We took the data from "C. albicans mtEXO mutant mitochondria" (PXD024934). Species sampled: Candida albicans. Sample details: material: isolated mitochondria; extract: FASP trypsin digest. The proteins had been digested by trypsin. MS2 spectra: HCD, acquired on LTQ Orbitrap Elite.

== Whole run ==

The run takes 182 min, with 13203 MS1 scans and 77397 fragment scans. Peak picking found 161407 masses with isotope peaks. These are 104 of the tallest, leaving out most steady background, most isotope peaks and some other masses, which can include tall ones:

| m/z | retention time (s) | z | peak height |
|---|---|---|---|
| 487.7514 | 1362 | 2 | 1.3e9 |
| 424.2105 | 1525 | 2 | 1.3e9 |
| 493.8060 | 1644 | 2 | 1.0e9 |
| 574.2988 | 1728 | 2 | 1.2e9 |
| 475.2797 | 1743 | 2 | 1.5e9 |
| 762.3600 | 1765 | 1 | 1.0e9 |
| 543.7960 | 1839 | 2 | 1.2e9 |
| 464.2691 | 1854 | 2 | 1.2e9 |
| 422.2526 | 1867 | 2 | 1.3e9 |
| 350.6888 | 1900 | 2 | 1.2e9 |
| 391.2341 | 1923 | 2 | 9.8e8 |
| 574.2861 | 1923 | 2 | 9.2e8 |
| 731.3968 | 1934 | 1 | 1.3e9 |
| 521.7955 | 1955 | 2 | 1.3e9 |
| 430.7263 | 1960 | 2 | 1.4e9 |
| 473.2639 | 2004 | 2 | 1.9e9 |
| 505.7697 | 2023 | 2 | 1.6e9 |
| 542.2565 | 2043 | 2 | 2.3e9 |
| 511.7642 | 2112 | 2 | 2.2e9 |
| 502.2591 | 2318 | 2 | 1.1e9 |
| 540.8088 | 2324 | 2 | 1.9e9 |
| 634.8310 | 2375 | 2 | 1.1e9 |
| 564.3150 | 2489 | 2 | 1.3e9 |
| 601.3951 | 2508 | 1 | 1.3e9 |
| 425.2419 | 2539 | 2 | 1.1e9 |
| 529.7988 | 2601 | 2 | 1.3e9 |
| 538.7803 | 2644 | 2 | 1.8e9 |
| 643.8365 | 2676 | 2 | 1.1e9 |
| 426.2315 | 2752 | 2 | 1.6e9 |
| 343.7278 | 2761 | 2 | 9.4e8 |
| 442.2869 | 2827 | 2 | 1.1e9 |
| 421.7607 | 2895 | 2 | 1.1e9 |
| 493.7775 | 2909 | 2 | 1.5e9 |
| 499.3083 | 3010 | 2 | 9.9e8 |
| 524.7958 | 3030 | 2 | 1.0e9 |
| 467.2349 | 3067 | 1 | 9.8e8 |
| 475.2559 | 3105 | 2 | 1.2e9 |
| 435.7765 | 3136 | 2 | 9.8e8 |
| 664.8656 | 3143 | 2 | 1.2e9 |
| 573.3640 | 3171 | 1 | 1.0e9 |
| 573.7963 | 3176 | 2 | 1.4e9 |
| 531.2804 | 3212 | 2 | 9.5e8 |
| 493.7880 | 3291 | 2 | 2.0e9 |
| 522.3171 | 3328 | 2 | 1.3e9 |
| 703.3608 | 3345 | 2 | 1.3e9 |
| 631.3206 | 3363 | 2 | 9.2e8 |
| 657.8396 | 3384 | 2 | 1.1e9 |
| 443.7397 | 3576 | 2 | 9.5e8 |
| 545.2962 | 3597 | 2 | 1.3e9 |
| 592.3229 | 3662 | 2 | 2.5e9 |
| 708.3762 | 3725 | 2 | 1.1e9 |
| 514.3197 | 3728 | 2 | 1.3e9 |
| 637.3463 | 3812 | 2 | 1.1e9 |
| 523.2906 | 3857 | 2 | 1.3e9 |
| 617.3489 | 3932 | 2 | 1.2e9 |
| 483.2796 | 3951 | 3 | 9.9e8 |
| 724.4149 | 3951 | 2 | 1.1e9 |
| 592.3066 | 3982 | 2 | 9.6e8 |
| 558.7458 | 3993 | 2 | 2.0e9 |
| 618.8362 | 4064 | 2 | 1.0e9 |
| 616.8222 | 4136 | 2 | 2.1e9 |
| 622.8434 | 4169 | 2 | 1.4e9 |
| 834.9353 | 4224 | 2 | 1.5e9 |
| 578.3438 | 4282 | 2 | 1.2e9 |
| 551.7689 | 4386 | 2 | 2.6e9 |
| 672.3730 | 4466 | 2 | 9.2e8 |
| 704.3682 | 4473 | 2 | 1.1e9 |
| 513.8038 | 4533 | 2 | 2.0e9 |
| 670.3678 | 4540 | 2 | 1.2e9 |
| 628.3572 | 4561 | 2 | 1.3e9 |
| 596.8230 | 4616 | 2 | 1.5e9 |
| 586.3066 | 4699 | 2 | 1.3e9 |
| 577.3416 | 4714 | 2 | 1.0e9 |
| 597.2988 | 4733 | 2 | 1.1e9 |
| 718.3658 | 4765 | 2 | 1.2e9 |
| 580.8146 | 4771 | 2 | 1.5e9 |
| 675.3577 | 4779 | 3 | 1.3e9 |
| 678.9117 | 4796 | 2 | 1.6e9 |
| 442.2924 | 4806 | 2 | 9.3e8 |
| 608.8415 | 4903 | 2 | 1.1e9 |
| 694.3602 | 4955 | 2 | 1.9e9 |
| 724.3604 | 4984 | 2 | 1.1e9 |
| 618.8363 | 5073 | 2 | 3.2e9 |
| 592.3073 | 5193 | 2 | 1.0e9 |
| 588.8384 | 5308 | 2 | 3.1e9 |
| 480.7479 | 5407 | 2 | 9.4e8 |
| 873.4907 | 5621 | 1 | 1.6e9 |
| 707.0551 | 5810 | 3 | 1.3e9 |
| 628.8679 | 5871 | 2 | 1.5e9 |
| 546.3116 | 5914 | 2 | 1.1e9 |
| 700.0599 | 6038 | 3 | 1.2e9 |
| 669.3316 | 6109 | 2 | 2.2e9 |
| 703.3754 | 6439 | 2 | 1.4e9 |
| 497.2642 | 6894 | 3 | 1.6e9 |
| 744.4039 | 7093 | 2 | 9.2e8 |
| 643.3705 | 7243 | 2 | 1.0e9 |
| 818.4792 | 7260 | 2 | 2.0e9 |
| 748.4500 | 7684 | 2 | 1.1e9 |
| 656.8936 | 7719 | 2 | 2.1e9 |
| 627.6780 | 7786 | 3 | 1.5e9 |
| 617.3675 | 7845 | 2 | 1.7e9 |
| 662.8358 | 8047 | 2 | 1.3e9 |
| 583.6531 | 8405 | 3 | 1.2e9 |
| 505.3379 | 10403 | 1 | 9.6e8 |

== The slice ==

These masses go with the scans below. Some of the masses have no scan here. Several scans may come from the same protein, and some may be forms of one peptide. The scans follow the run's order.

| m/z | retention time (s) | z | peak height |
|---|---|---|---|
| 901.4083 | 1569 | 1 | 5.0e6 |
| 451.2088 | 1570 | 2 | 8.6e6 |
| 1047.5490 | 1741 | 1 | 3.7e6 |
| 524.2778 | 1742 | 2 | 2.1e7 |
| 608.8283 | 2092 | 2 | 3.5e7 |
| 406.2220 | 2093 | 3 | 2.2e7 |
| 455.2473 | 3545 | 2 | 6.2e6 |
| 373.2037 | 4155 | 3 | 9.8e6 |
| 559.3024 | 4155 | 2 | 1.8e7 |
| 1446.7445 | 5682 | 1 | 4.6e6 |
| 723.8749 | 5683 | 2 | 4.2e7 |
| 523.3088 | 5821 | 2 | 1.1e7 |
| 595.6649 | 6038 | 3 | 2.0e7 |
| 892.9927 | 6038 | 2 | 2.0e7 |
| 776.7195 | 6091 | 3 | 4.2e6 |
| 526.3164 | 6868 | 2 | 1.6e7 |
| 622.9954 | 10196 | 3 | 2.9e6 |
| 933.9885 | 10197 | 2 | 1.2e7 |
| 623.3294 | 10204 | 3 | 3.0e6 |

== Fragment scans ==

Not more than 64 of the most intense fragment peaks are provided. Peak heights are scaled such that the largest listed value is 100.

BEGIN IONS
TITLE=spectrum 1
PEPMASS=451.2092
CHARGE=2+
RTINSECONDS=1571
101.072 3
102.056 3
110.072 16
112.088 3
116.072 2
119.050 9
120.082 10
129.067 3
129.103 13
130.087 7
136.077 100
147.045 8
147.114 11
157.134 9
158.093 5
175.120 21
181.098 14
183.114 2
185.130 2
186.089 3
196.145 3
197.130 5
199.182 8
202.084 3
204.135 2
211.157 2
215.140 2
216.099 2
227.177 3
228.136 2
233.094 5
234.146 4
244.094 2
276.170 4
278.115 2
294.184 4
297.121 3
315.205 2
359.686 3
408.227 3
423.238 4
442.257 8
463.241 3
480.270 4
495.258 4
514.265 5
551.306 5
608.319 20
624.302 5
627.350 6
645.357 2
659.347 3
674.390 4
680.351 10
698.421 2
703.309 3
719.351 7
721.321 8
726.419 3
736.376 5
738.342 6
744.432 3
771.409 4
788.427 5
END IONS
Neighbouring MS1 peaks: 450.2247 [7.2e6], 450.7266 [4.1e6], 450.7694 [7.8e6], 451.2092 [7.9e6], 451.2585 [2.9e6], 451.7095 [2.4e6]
Peak annotations: y1 +K (147.114), y2 +F (294.184), y3 +N (408.227), y4 +S (495.258), y5 +E (624.302), y6 +N (738.342), b2 +YN (278.115), y1-H2O (129.103), y1-NH3 (130.087), y2-H2O (276.170), y6-NH3 (721.321), imm. E (102.056), imm. F (120.082), imm. Y (136.077)
Assignment: YNESNFK
Confidence: confident
Source protein: SAM complex subunit (SAM50, A0A1D8PKC1)

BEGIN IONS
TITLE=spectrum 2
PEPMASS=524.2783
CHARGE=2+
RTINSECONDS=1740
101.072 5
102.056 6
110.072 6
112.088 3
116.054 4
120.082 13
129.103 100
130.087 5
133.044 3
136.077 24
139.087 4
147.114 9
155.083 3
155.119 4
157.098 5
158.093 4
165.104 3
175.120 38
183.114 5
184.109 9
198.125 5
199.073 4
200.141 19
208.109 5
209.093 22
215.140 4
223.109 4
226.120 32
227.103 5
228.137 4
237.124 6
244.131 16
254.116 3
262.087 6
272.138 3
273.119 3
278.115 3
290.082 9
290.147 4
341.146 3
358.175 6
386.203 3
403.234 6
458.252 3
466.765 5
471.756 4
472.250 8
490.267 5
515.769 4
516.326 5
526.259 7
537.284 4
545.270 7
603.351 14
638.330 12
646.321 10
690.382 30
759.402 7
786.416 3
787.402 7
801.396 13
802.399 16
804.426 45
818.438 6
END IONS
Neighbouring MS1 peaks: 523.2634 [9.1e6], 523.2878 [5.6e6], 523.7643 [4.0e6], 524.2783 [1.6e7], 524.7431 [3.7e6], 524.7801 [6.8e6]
Peak annotations: y1 +R (175.120), y2 +D (290.147), y3 +L (403.234), y5 +SL (603.351), y6 +S (690.382), y7 +N (804.426), y8^2 +K (466.765), b2 +DK (244.131), b3 +N (358.175), b4^2 +S (223.109), y1-NH3 (158.093), y2-H2O (272.138), y2-NH3 (273.119), y3-NH3 (386.203), y7-H2O (786.416), y7-NH3 (787.402), y8-NH3^2 (458.252), b2-H2O (226.120), b2-NH3 (227.103), b3-NH3 (341.146), precursor-NH3^2 (515.769), imm. R-NH3 (112.088)
Assignment: DKNSSLLDR
Confidence: confident
Source protein: SAM complex subunit (SAM50, A0A1D8PKC1)

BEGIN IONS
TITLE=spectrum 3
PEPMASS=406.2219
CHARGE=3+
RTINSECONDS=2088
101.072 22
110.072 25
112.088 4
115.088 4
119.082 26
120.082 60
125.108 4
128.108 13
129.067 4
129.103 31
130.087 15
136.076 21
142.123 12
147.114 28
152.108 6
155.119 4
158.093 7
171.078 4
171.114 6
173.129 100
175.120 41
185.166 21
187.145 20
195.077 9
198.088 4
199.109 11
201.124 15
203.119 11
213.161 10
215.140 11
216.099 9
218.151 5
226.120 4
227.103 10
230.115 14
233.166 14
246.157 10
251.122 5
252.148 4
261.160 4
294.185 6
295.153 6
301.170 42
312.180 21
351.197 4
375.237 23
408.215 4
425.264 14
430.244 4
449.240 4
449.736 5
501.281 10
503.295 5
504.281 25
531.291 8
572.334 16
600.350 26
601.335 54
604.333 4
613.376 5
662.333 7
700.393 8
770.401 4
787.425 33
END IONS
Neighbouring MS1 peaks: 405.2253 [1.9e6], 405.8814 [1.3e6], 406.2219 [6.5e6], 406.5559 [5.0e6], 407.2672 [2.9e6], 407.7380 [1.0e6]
Peak annotations: y1 +R (175.120), y2 +H (312.180), y3 +I (425.264), y4 +F (572.334), y5 +Q (700.393), y6 +S (787.425), b2 +TV (201.124), y1-NH3 (158.093), y2-NH3 (295.153), y6-NH3 (770.401), y7-H2O^2 (449.240), y7-NH3^2 (449.736), a2 (173.129), imm. Q (101.072), imm. H (110.072), imm. R-NH3 (112.088), imm. F (120.082)
Assignment: TVTQSQFIHR
Confidence: confident
Source protein: SAM complex subunit (SAM50, A0A1D8PKC1)

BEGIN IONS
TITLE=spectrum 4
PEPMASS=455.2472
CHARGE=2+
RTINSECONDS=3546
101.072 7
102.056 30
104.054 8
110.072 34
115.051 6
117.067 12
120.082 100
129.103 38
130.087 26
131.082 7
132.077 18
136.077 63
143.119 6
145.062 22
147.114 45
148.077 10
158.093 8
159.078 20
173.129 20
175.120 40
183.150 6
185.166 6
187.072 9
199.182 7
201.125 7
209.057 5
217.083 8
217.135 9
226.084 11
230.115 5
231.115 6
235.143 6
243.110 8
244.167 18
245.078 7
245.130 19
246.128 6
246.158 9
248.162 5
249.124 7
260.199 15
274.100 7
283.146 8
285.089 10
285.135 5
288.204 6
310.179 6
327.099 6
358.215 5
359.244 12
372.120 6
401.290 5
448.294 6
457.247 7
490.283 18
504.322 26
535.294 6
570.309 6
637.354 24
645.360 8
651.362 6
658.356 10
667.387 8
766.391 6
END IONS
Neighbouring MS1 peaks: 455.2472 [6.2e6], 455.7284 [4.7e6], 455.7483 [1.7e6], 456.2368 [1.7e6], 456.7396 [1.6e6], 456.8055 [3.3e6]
Peak annotations: y1 +K (147.114), y2 +I (260.199), y4 +PF (504.322), y5 +Y (667.387), b2 +NQ (243.110), y1-H2O (129.103), y1-NH3 (130.087), b2-NH3 (226.084), internal PFI (358.215), imm. Q (101.072), imm. F (120.082), imm. Y (136.077)
Assignment: NQYPFIK
Confidence: possible
Source protein: SAM complex subunit (SAM50, A0A1D8PKC1), if the peptide is right

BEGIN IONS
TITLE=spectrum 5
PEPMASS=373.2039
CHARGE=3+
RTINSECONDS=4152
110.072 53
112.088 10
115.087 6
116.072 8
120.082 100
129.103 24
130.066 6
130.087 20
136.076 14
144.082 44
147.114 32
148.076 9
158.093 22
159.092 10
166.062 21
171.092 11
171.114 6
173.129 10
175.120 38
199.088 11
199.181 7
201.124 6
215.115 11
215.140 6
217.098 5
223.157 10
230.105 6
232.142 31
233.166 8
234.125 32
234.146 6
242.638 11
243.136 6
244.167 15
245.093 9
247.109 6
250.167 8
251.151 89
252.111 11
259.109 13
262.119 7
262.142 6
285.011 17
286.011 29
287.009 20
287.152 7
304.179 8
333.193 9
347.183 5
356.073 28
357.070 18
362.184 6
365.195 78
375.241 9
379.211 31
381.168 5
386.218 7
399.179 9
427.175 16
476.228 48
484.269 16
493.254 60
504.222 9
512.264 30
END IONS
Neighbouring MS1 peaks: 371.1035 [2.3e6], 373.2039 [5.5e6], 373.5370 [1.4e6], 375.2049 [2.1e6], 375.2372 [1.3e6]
Peak annotations: y1 +R (175.120), y2 +G (232.142), y3 +F (379.211), y4 +N (493.254), b2 +IH (251.151), b3 +N (365.195), b4 +F (512.264), y1-NH3 (158.093), y2-NH3 (215.115), y3-NH3 (362.184), y4-NH3 (476.228), b3-H2O (347.183), a2 (223.157), a4 (484.269), internal NF-CO (234.125), internal HN (252.111), internal NF (262.119), internal HNF (399.179), imm. H (110.072), imm. R-NH3 (112.088), imm. F (120.082)
Assignment: IHNFINFGR
Confidence: confident
Source protein: SAM complex subunit (SAM50, A0A1D8PKC1)

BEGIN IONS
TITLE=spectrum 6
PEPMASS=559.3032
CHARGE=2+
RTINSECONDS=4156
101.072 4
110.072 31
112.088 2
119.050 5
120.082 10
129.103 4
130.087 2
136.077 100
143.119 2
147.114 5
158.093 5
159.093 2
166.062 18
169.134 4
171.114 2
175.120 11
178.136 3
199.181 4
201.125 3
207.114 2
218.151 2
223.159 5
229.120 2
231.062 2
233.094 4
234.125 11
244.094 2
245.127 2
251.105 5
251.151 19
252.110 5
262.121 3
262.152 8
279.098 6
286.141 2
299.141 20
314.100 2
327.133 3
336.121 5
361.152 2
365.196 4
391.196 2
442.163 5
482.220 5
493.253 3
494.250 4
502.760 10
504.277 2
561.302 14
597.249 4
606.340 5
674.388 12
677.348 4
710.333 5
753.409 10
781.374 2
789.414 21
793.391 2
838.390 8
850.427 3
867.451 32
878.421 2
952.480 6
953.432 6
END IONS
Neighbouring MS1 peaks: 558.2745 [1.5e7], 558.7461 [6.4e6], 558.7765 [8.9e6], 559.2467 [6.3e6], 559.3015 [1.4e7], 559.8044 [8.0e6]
The same neutral mass as scan 5, in a different charge state and at about the same time. Recurring here: scan 5's b2, b3, y1 and y4.
Peak annotations: y1 +R (175.120), y4 +NFG (493.253), y5 +I (606.340), y6 +F (753.409), y7 +N (867.451), y8^2 +H (502.760), b2 +IH (251.151), b3 +N (365.196), y1-NH3 (158.093), y7-NH3 (850.427), b4-H2O (494.250), a2 (223.159), imm. H (110.072), imm. R-NH3 (112.088), imm. F (120.082)
Assignment: IHNFINFGR
Confidence: confident
Source protein: SAM complex subunit (SAM50, A0A1D8PKC1)
Probably co-isolated: YYDLGIESR, 2+, precursor 558.27. Ions: y2 (262.152), b2 (327.133), y3 (391.196), b3 (442.163), y4 (504.277), y5 (561.302), y6 (674.388), y7 (789.414), y8 (952.480)

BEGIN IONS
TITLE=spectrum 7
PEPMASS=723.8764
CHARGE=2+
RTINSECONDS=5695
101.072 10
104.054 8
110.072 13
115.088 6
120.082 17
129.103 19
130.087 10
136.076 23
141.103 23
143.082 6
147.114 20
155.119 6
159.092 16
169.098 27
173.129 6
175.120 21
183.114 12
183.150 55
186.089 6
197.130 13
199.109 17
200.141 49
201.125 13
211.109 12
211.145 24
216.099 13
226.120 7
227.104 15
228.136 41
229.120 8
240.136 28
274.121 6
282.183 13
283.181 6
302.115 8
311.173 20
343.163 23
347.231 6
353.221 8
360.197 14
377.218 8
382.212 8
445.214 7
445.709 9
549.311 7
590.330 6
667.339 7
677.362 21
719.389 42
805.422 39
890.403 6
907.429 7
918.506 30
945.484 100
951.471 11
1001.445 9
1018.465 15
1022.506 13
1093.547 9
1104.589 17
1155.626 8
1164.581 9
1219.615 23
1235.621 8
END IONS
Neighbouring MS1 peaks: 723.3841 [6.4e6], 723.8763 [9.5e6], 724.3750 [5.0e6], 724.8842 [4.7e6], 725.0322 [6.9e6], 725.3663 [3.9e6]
Peak annotations: y1 +R (175.120), y3 +TT (377.218), y5 +NV (590.330), y6 +S (677.362), y7 +Q (805.422), y8 +L (918.506), y9 +W (1104.589), y10 +D (1219.615), b2 +NL (228.136), b3 +D (343.163), b2-NH3 (211.109), a2 (200.141), imm. Q (101.072), imm. W (159.092)
Assignment: NLDWLQSNVTTR
Confidence: confident
Source protein: SAM complex subunit (SAM50, A0A1D8PKC1)

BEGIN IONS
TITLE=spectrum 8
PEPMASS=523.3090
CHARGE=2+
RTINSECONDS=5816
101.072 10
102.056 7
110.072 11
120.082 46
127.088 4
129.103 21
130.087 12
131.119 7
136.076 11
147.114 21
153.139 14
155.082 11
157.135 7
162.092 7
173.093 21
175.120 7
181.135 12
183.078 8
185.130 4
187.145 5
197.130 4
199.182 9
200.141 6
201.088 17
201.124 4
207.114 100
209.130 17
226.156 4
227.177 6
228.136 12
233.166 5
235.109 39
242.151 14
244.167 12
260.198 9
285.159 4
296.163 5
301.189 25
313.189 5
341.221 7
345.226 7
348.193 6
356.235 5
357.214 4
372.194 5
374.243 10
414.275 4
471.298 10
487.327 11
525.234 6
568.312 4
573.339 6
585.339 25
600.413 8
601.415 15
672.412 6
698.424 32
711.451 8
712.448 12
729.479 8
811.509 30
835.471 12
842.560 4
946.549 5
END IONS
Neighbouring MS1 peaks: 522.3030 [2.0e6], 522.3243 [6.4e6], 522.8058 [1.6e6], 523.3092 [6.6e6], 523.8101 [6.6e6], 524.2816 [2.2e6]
Peak annotations: y1 +K (147.114), y2 +P (244.167), y3 +G (301.189), y4 +L (414.275), y5 +G (471.298), y6 +N (585.339), y7 +L (698.424), y8 +L (811.509), b2 +SF (235.109), b3 +L (348.193), y1-H2O (129.103), y1-NH3 (130.087), y2-H2O (226.156), y6-NH3 (568.312), a2 (207.114), internal GP-CO (127.088), internal GP (155.082), internal LL-CO (199.182), internal LN-CO (200.141), internal LL (227.177), internal LN (228.136), internal LNG (285.159), internal LLN (341.221), internal FLL (374.243), imm. F (120.082)
Assignment: SFLLNGLGPK
Confidence: confident
Source protein: SAM complex subunit (SAM50, A0A1D8PKC1)

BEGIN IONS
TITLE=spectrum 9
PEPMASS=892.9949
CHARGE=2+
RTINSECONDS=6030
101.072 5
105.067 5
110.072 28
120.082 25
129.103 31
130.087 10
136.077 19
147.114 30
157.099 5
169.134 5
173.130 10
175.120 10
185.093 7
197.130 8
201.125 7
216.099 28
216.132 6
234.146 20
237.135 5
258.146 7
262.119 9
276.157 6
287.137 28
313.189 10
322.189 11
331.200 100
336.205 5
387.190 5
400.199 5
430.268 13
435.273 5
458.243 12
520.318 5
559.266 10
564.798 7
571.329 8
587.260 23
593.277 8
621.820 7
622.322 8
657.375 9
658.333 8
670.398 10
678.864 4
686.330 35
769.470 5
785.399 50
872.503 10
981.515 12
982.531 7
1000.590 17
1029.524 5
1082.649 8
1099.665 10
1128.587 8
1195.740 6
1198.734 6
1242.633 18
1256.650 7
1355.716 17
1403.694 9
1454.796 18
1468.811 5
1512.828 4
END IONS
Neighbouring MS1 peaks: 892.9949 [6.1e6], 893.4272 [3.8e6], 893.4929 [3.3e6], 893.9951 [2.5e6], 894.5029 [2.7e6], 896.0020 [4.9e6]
Peak annotations: y1 +K (147.114), y2 +S (234.146), y3 +P (331.200), y4 +V (430.268), y9 (1000.590), y10 +V (1099.665), y11 +V (1198.734), b2 +SQ (216.099), b3 +A (287.137), b5 +YH (587.260), b6 +V (686.330), b7 +V (785.399), b9 +PV (981.515), b10 +F (1128.587), b10^2 (564.798), b11 +N (1242.633), b11^2 (621.820), b12 +I (1355.716), b13 +V (1454.796), y1-H2O (129.103), y1-NH3 (130.087), y3-H2O (313.189), a5 (559.266), a6 (658.333), internal PS-CO (157.099), internal VP-CO (169.134), internal PS (185.093), internal VP (197.130), internal HV (237.135), internal FN (262.119), internal HVV (336.205), internal YHV (400.199), internal PVFN (458.243), internal PVFNI (571.329), internal PVFNIV (670.398), imm. Q (101.072), imm. H (110.072), imm. F (120.082), imm. Y (136.077), b11^2 isotope (622.322)
Assignment: SQAYHVVPVFNIVPSK
Confidence: confident
Source protein: SAM complex subunit (SAM50, A0A1D8PKC1)

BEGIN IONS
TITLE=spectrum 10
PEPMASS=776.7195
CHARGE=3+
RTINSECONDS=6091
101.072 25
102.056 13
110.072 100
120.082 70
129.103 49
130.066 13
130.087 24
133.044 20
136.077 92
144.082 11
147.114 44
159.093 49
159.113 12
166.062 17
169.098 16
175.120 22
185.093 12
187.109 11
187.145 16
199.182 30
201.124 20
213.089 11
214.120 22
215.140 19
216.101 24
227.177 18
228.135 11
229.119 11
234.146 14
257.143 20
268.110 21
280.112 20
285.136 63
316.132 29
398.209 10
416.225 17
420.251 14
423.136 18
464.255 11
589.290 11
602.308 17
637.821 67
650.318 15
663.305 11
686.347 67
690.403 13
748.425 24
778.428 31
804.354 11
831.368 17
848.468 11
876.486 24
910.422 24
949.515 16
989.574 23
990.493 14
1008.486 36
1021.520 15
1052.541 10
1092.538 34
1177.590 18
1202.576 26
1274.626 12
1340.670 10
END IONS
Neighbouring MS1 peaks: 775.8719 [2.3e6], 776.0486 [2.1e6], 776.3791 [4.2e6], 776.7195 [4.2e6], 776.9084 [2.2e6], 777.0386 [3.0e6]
Peak annotations: y1 +K (147.114), y5 (663.305), y17^2 (1021.520), b2 +FH (285.136), y1-H2O (129.103), y1-NH3 (130.087), a2 (257.143), imm. E (102.056), imm. H (110.072), imm. F (120.082), imm. C(cam) (133.044), imm. W (159.093)
Assignment: FHGDITC(cam)LNHEIILENSWK as its M+2 isotope
Confidence: unlikely
Other candidates: QFGEYFIAPPPNDFLDESLK as its M+1 isotope (unlikely)
Source protein: SAM complex subunit (SAM50, A0A1D8PKC1), if the peptide is right

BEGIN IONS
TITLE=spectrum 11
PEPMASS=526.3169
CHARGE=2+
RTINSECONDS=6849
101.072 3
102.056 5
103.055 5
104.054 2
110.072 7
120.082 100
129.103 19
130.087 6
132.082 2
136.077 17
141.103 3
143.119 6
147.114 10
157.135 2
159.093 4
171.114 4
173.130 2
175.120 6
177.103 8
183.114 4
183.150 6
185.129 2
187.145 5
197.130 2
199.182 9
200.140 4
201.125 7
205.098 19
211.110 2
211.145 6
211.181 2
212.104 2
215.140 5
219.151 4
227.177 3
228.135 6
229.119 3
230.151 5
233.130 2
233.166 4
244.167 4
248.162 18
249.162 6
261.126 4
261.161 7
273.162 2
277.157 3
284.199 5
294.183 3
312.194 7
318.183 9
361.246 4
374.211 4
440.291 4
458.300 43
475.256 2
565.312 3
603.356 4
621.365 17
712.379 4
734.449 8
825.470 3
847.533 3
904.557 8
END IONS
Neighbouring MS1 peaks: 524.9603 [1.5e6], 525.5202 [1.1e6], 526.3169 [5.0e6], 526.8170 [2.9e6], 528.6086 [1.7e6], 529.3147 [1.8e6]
Peak annotations: y1 +K (147.114), y2 +T (248.162), y3 +L (361.246), y4 +P (458.300), y5 +Y (621.365), y6 +L (734.449), y7 +L (847.533), y8 +G (904.557), b2 +FG (205.098), b3 +L (318.183), y1-H2O (129.103), y1-NH3 (130.087), y2-H2O (230.151), y4-H2O (440.291), y5-H2O (603.356), a2 (177.103), internal GL-CO (143.119), internal GL (171.114), internal PL-CO (183.150), internal LT-CO (187.145), internal LT-H2O (197.130), internal LL-CO (199.182), internal PL (211.145), internal LT (215.140), internal LL (227.177), internal YP-CO (233.130), internal LY-CO (249.162), internal YP (261.126), internal LY (277.157), internal GLL (284.199), internal PLT-H2O (294.183), internal PLT (312.194), internal LYP (374.211), internal YPLT (475.256), imm. F (120.082), imm. Y (136.077)
Assignment: FGLLYPLTK
Confidence: confident
Source protein: SAM complex subunit (SAM50, A0A1D8PKC1)

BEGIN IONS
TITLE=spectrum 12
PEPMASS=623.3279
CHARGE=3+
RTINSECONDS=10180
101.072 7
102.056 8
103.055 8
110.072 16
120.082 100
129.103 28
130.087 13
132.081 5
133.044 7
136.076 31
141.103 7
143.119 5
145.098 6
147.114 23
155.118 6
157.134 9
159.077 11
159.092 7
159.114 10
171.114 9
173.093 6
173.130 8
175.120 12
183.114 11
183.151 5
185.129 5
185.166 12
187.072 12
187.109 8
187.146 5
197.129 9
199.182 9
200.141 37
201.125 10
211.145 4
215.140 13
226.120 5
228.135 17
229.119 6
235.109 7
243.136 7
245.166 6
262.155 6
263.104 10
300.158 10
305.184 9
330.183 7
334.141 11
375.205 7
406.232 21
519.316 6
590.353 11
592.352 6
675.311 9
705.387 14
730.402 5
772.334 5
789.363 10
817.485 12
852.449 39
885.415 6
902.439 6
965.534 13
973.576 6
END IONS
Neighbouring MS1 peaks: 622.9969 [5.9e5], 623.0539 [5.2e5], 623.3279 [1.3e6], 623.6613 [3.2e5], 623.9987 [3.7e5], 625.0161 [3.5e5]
Peak annotations: y1 +K (147.114), y3 +GT (305.184), y4 +T (406.232), y5 +I (519.316), y6 +A (590.353), y7 +D (705.387), y8 +F (852.449), y9 +I (965.534), b2 +NL (228.135), b3 +F (375.205), b7 (675.311), b8 +N (789.363), b9 +L (902.439), y1-H2O (129.103), y1-NH3 (130.087), b8-NH3 (772.334), b9-NH3 (885.415), a2 (200.141), internal AI-CO (157.134), internal TG (159.077), internal AI (185.129), internal GE (187.072), internal IT-CO (187.146), internal IT-H2O (197.129), internal IT (215.140), internal FD-CO (235.109), internal FD (263.104), internal DAI (300.158), internal FDA (334.141), imm. E (102.056), imm. F (120.082)
Assignment: NLFGGGENLIFDAITGTK as its M+1 isotope
Confidence: confident
Source protein: SAM complex subunit (SAM50, A0A1D8PKC1)

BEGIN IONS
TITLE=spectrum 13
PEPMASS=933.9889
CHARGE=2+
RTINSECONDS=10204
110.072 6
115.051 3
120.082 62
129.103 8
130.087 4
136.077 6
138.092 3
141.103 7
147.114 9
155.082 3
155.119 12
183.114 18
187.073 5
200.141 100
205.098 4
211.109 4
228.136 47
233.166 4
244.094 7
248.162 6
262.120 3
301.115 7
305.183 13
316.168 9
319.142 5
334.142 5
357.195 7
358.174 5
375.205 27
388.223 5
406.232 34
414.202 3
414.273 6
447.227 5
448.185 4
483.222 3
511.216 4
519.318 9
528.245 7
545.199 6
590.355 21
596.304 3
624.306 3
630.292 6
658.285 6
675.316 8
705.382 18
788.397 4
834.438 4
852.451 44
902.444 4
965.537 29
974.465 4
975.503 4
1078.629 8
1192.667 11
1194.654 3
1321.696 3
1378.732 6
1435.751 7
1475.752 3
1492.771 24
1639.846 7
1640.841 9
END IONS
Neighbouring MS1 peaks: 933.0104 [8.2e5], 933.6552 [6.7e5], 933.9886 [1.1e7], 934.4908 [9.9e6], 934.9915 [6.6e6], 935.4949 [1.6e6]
Peak annotations: y1 +K (147.114), y2 +T (248.162), y3 +G (305.183), y4 +T (406.232), y5 +I (519.318), y6 +A (590.355), y7 +D (705.382), y8 +F (852.451), y9 +I (965.537), y10 +L (1078.629), y11 +N (1192.667), y12 +E (1321.696), y13 +G (1378.732), y14 +G (1435.751), y15 +G (1492.771), y16 +F (1639.846), b2 +NL (228.136), b3 +F (375.205), b7 (675.316), b9 +NL (902.444), y1-H2O (129.103), y1-NH3 (130.087), y4-H2O (388.223), y8-H2O (834.438), y15-NH3 (1475.752), b2-NH3 (211.109), b3-H2O (357.195), b3-NH3 (358.174), b7-NH3 (658.285), a2 (200.141), internal GG (115.051), internal GE (187.073), internal FG (205.098), internal EN (244.094), internal FGG (262.120), internal GEN (301.115), internal FGGG (319.142), internal FDA (334.142), internal GENL (414.202), internal IFDA (447.227), imm. F (120.082), y16 isotope (1640.841)
Assignment: NLFGGGENLIFDAITGTK
Confidence: confident
Source protein: SAM complex subunit (SAM50, A0A1D8PKC1)

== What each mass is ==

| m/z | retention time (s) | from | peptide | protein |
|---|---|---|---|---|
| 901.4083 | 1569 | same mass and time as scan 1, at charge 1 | YNESNFK | SAM50 |
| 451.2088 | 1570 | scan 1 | YNESNFK | SAM50 |
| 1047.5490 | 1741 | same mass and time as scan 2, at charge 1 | DKNSSLLDR | SAM50 |
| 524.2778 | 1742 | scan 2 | DKNSSLLDR | SAM50 |
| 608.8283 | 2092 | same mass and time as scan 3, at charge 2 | TVTQSQFIHR | SAM50 |
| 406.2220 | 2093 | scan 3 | TVTQSQFIHR | SAM50 |
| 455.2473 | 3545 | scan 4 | NQYPFIK (uncertain) | SAM50, if the peptide is right |
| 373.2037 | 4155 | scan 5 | IHNFINFGR | SAM50 |
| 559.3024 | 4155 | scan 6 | IHNFINFGR | SAM50 |
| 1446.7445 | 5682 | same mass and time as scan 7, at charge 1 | NLDWLQSNVTTR | SAM50 |
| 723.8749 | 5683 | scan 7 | NLDWLQSNVTTR | SAM50 |
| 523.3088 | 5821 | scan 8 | SFLLNGLGPK | SAM50 |
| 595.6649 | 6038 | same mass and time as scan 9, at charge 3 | SQAYHVVPVFNIVPSK | SAM50 |
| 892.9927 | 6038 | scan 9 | SQAYHVVPVFNIVPSK | SAM50 |
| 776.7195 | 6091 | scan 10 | FHGDITC(cam)LNHEIILENSWK as its M+2 isotope (only a guess) | SAM50, if the peptide is right |
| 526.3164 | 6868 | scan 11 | FGLLYPLTK | SAM50 |
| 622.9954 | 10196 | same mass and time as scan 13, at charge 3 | NLFGGGENLIFDAITGTK | SAM50 |
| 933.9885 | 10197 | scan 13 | NLFGGGENLIFDAITGTK | SAM50 |
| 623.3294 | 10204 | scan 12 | NLFGGGENLIFDAITGTK as its M+1 isotope | SAM50 |

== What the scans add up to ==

- Scans 1, 2, 3, 5, 6, 7, 8, 9, 11, 12 and 13: 9 peptides of SAM complex subunit (SAM50, A0A1D8PKC1). These scans cover residues 139-154, 179-196, 227-238, 336-345, 359-376, 387-396 and 421-436 of its 507 residues. Scans 4 and 10 may belong here too.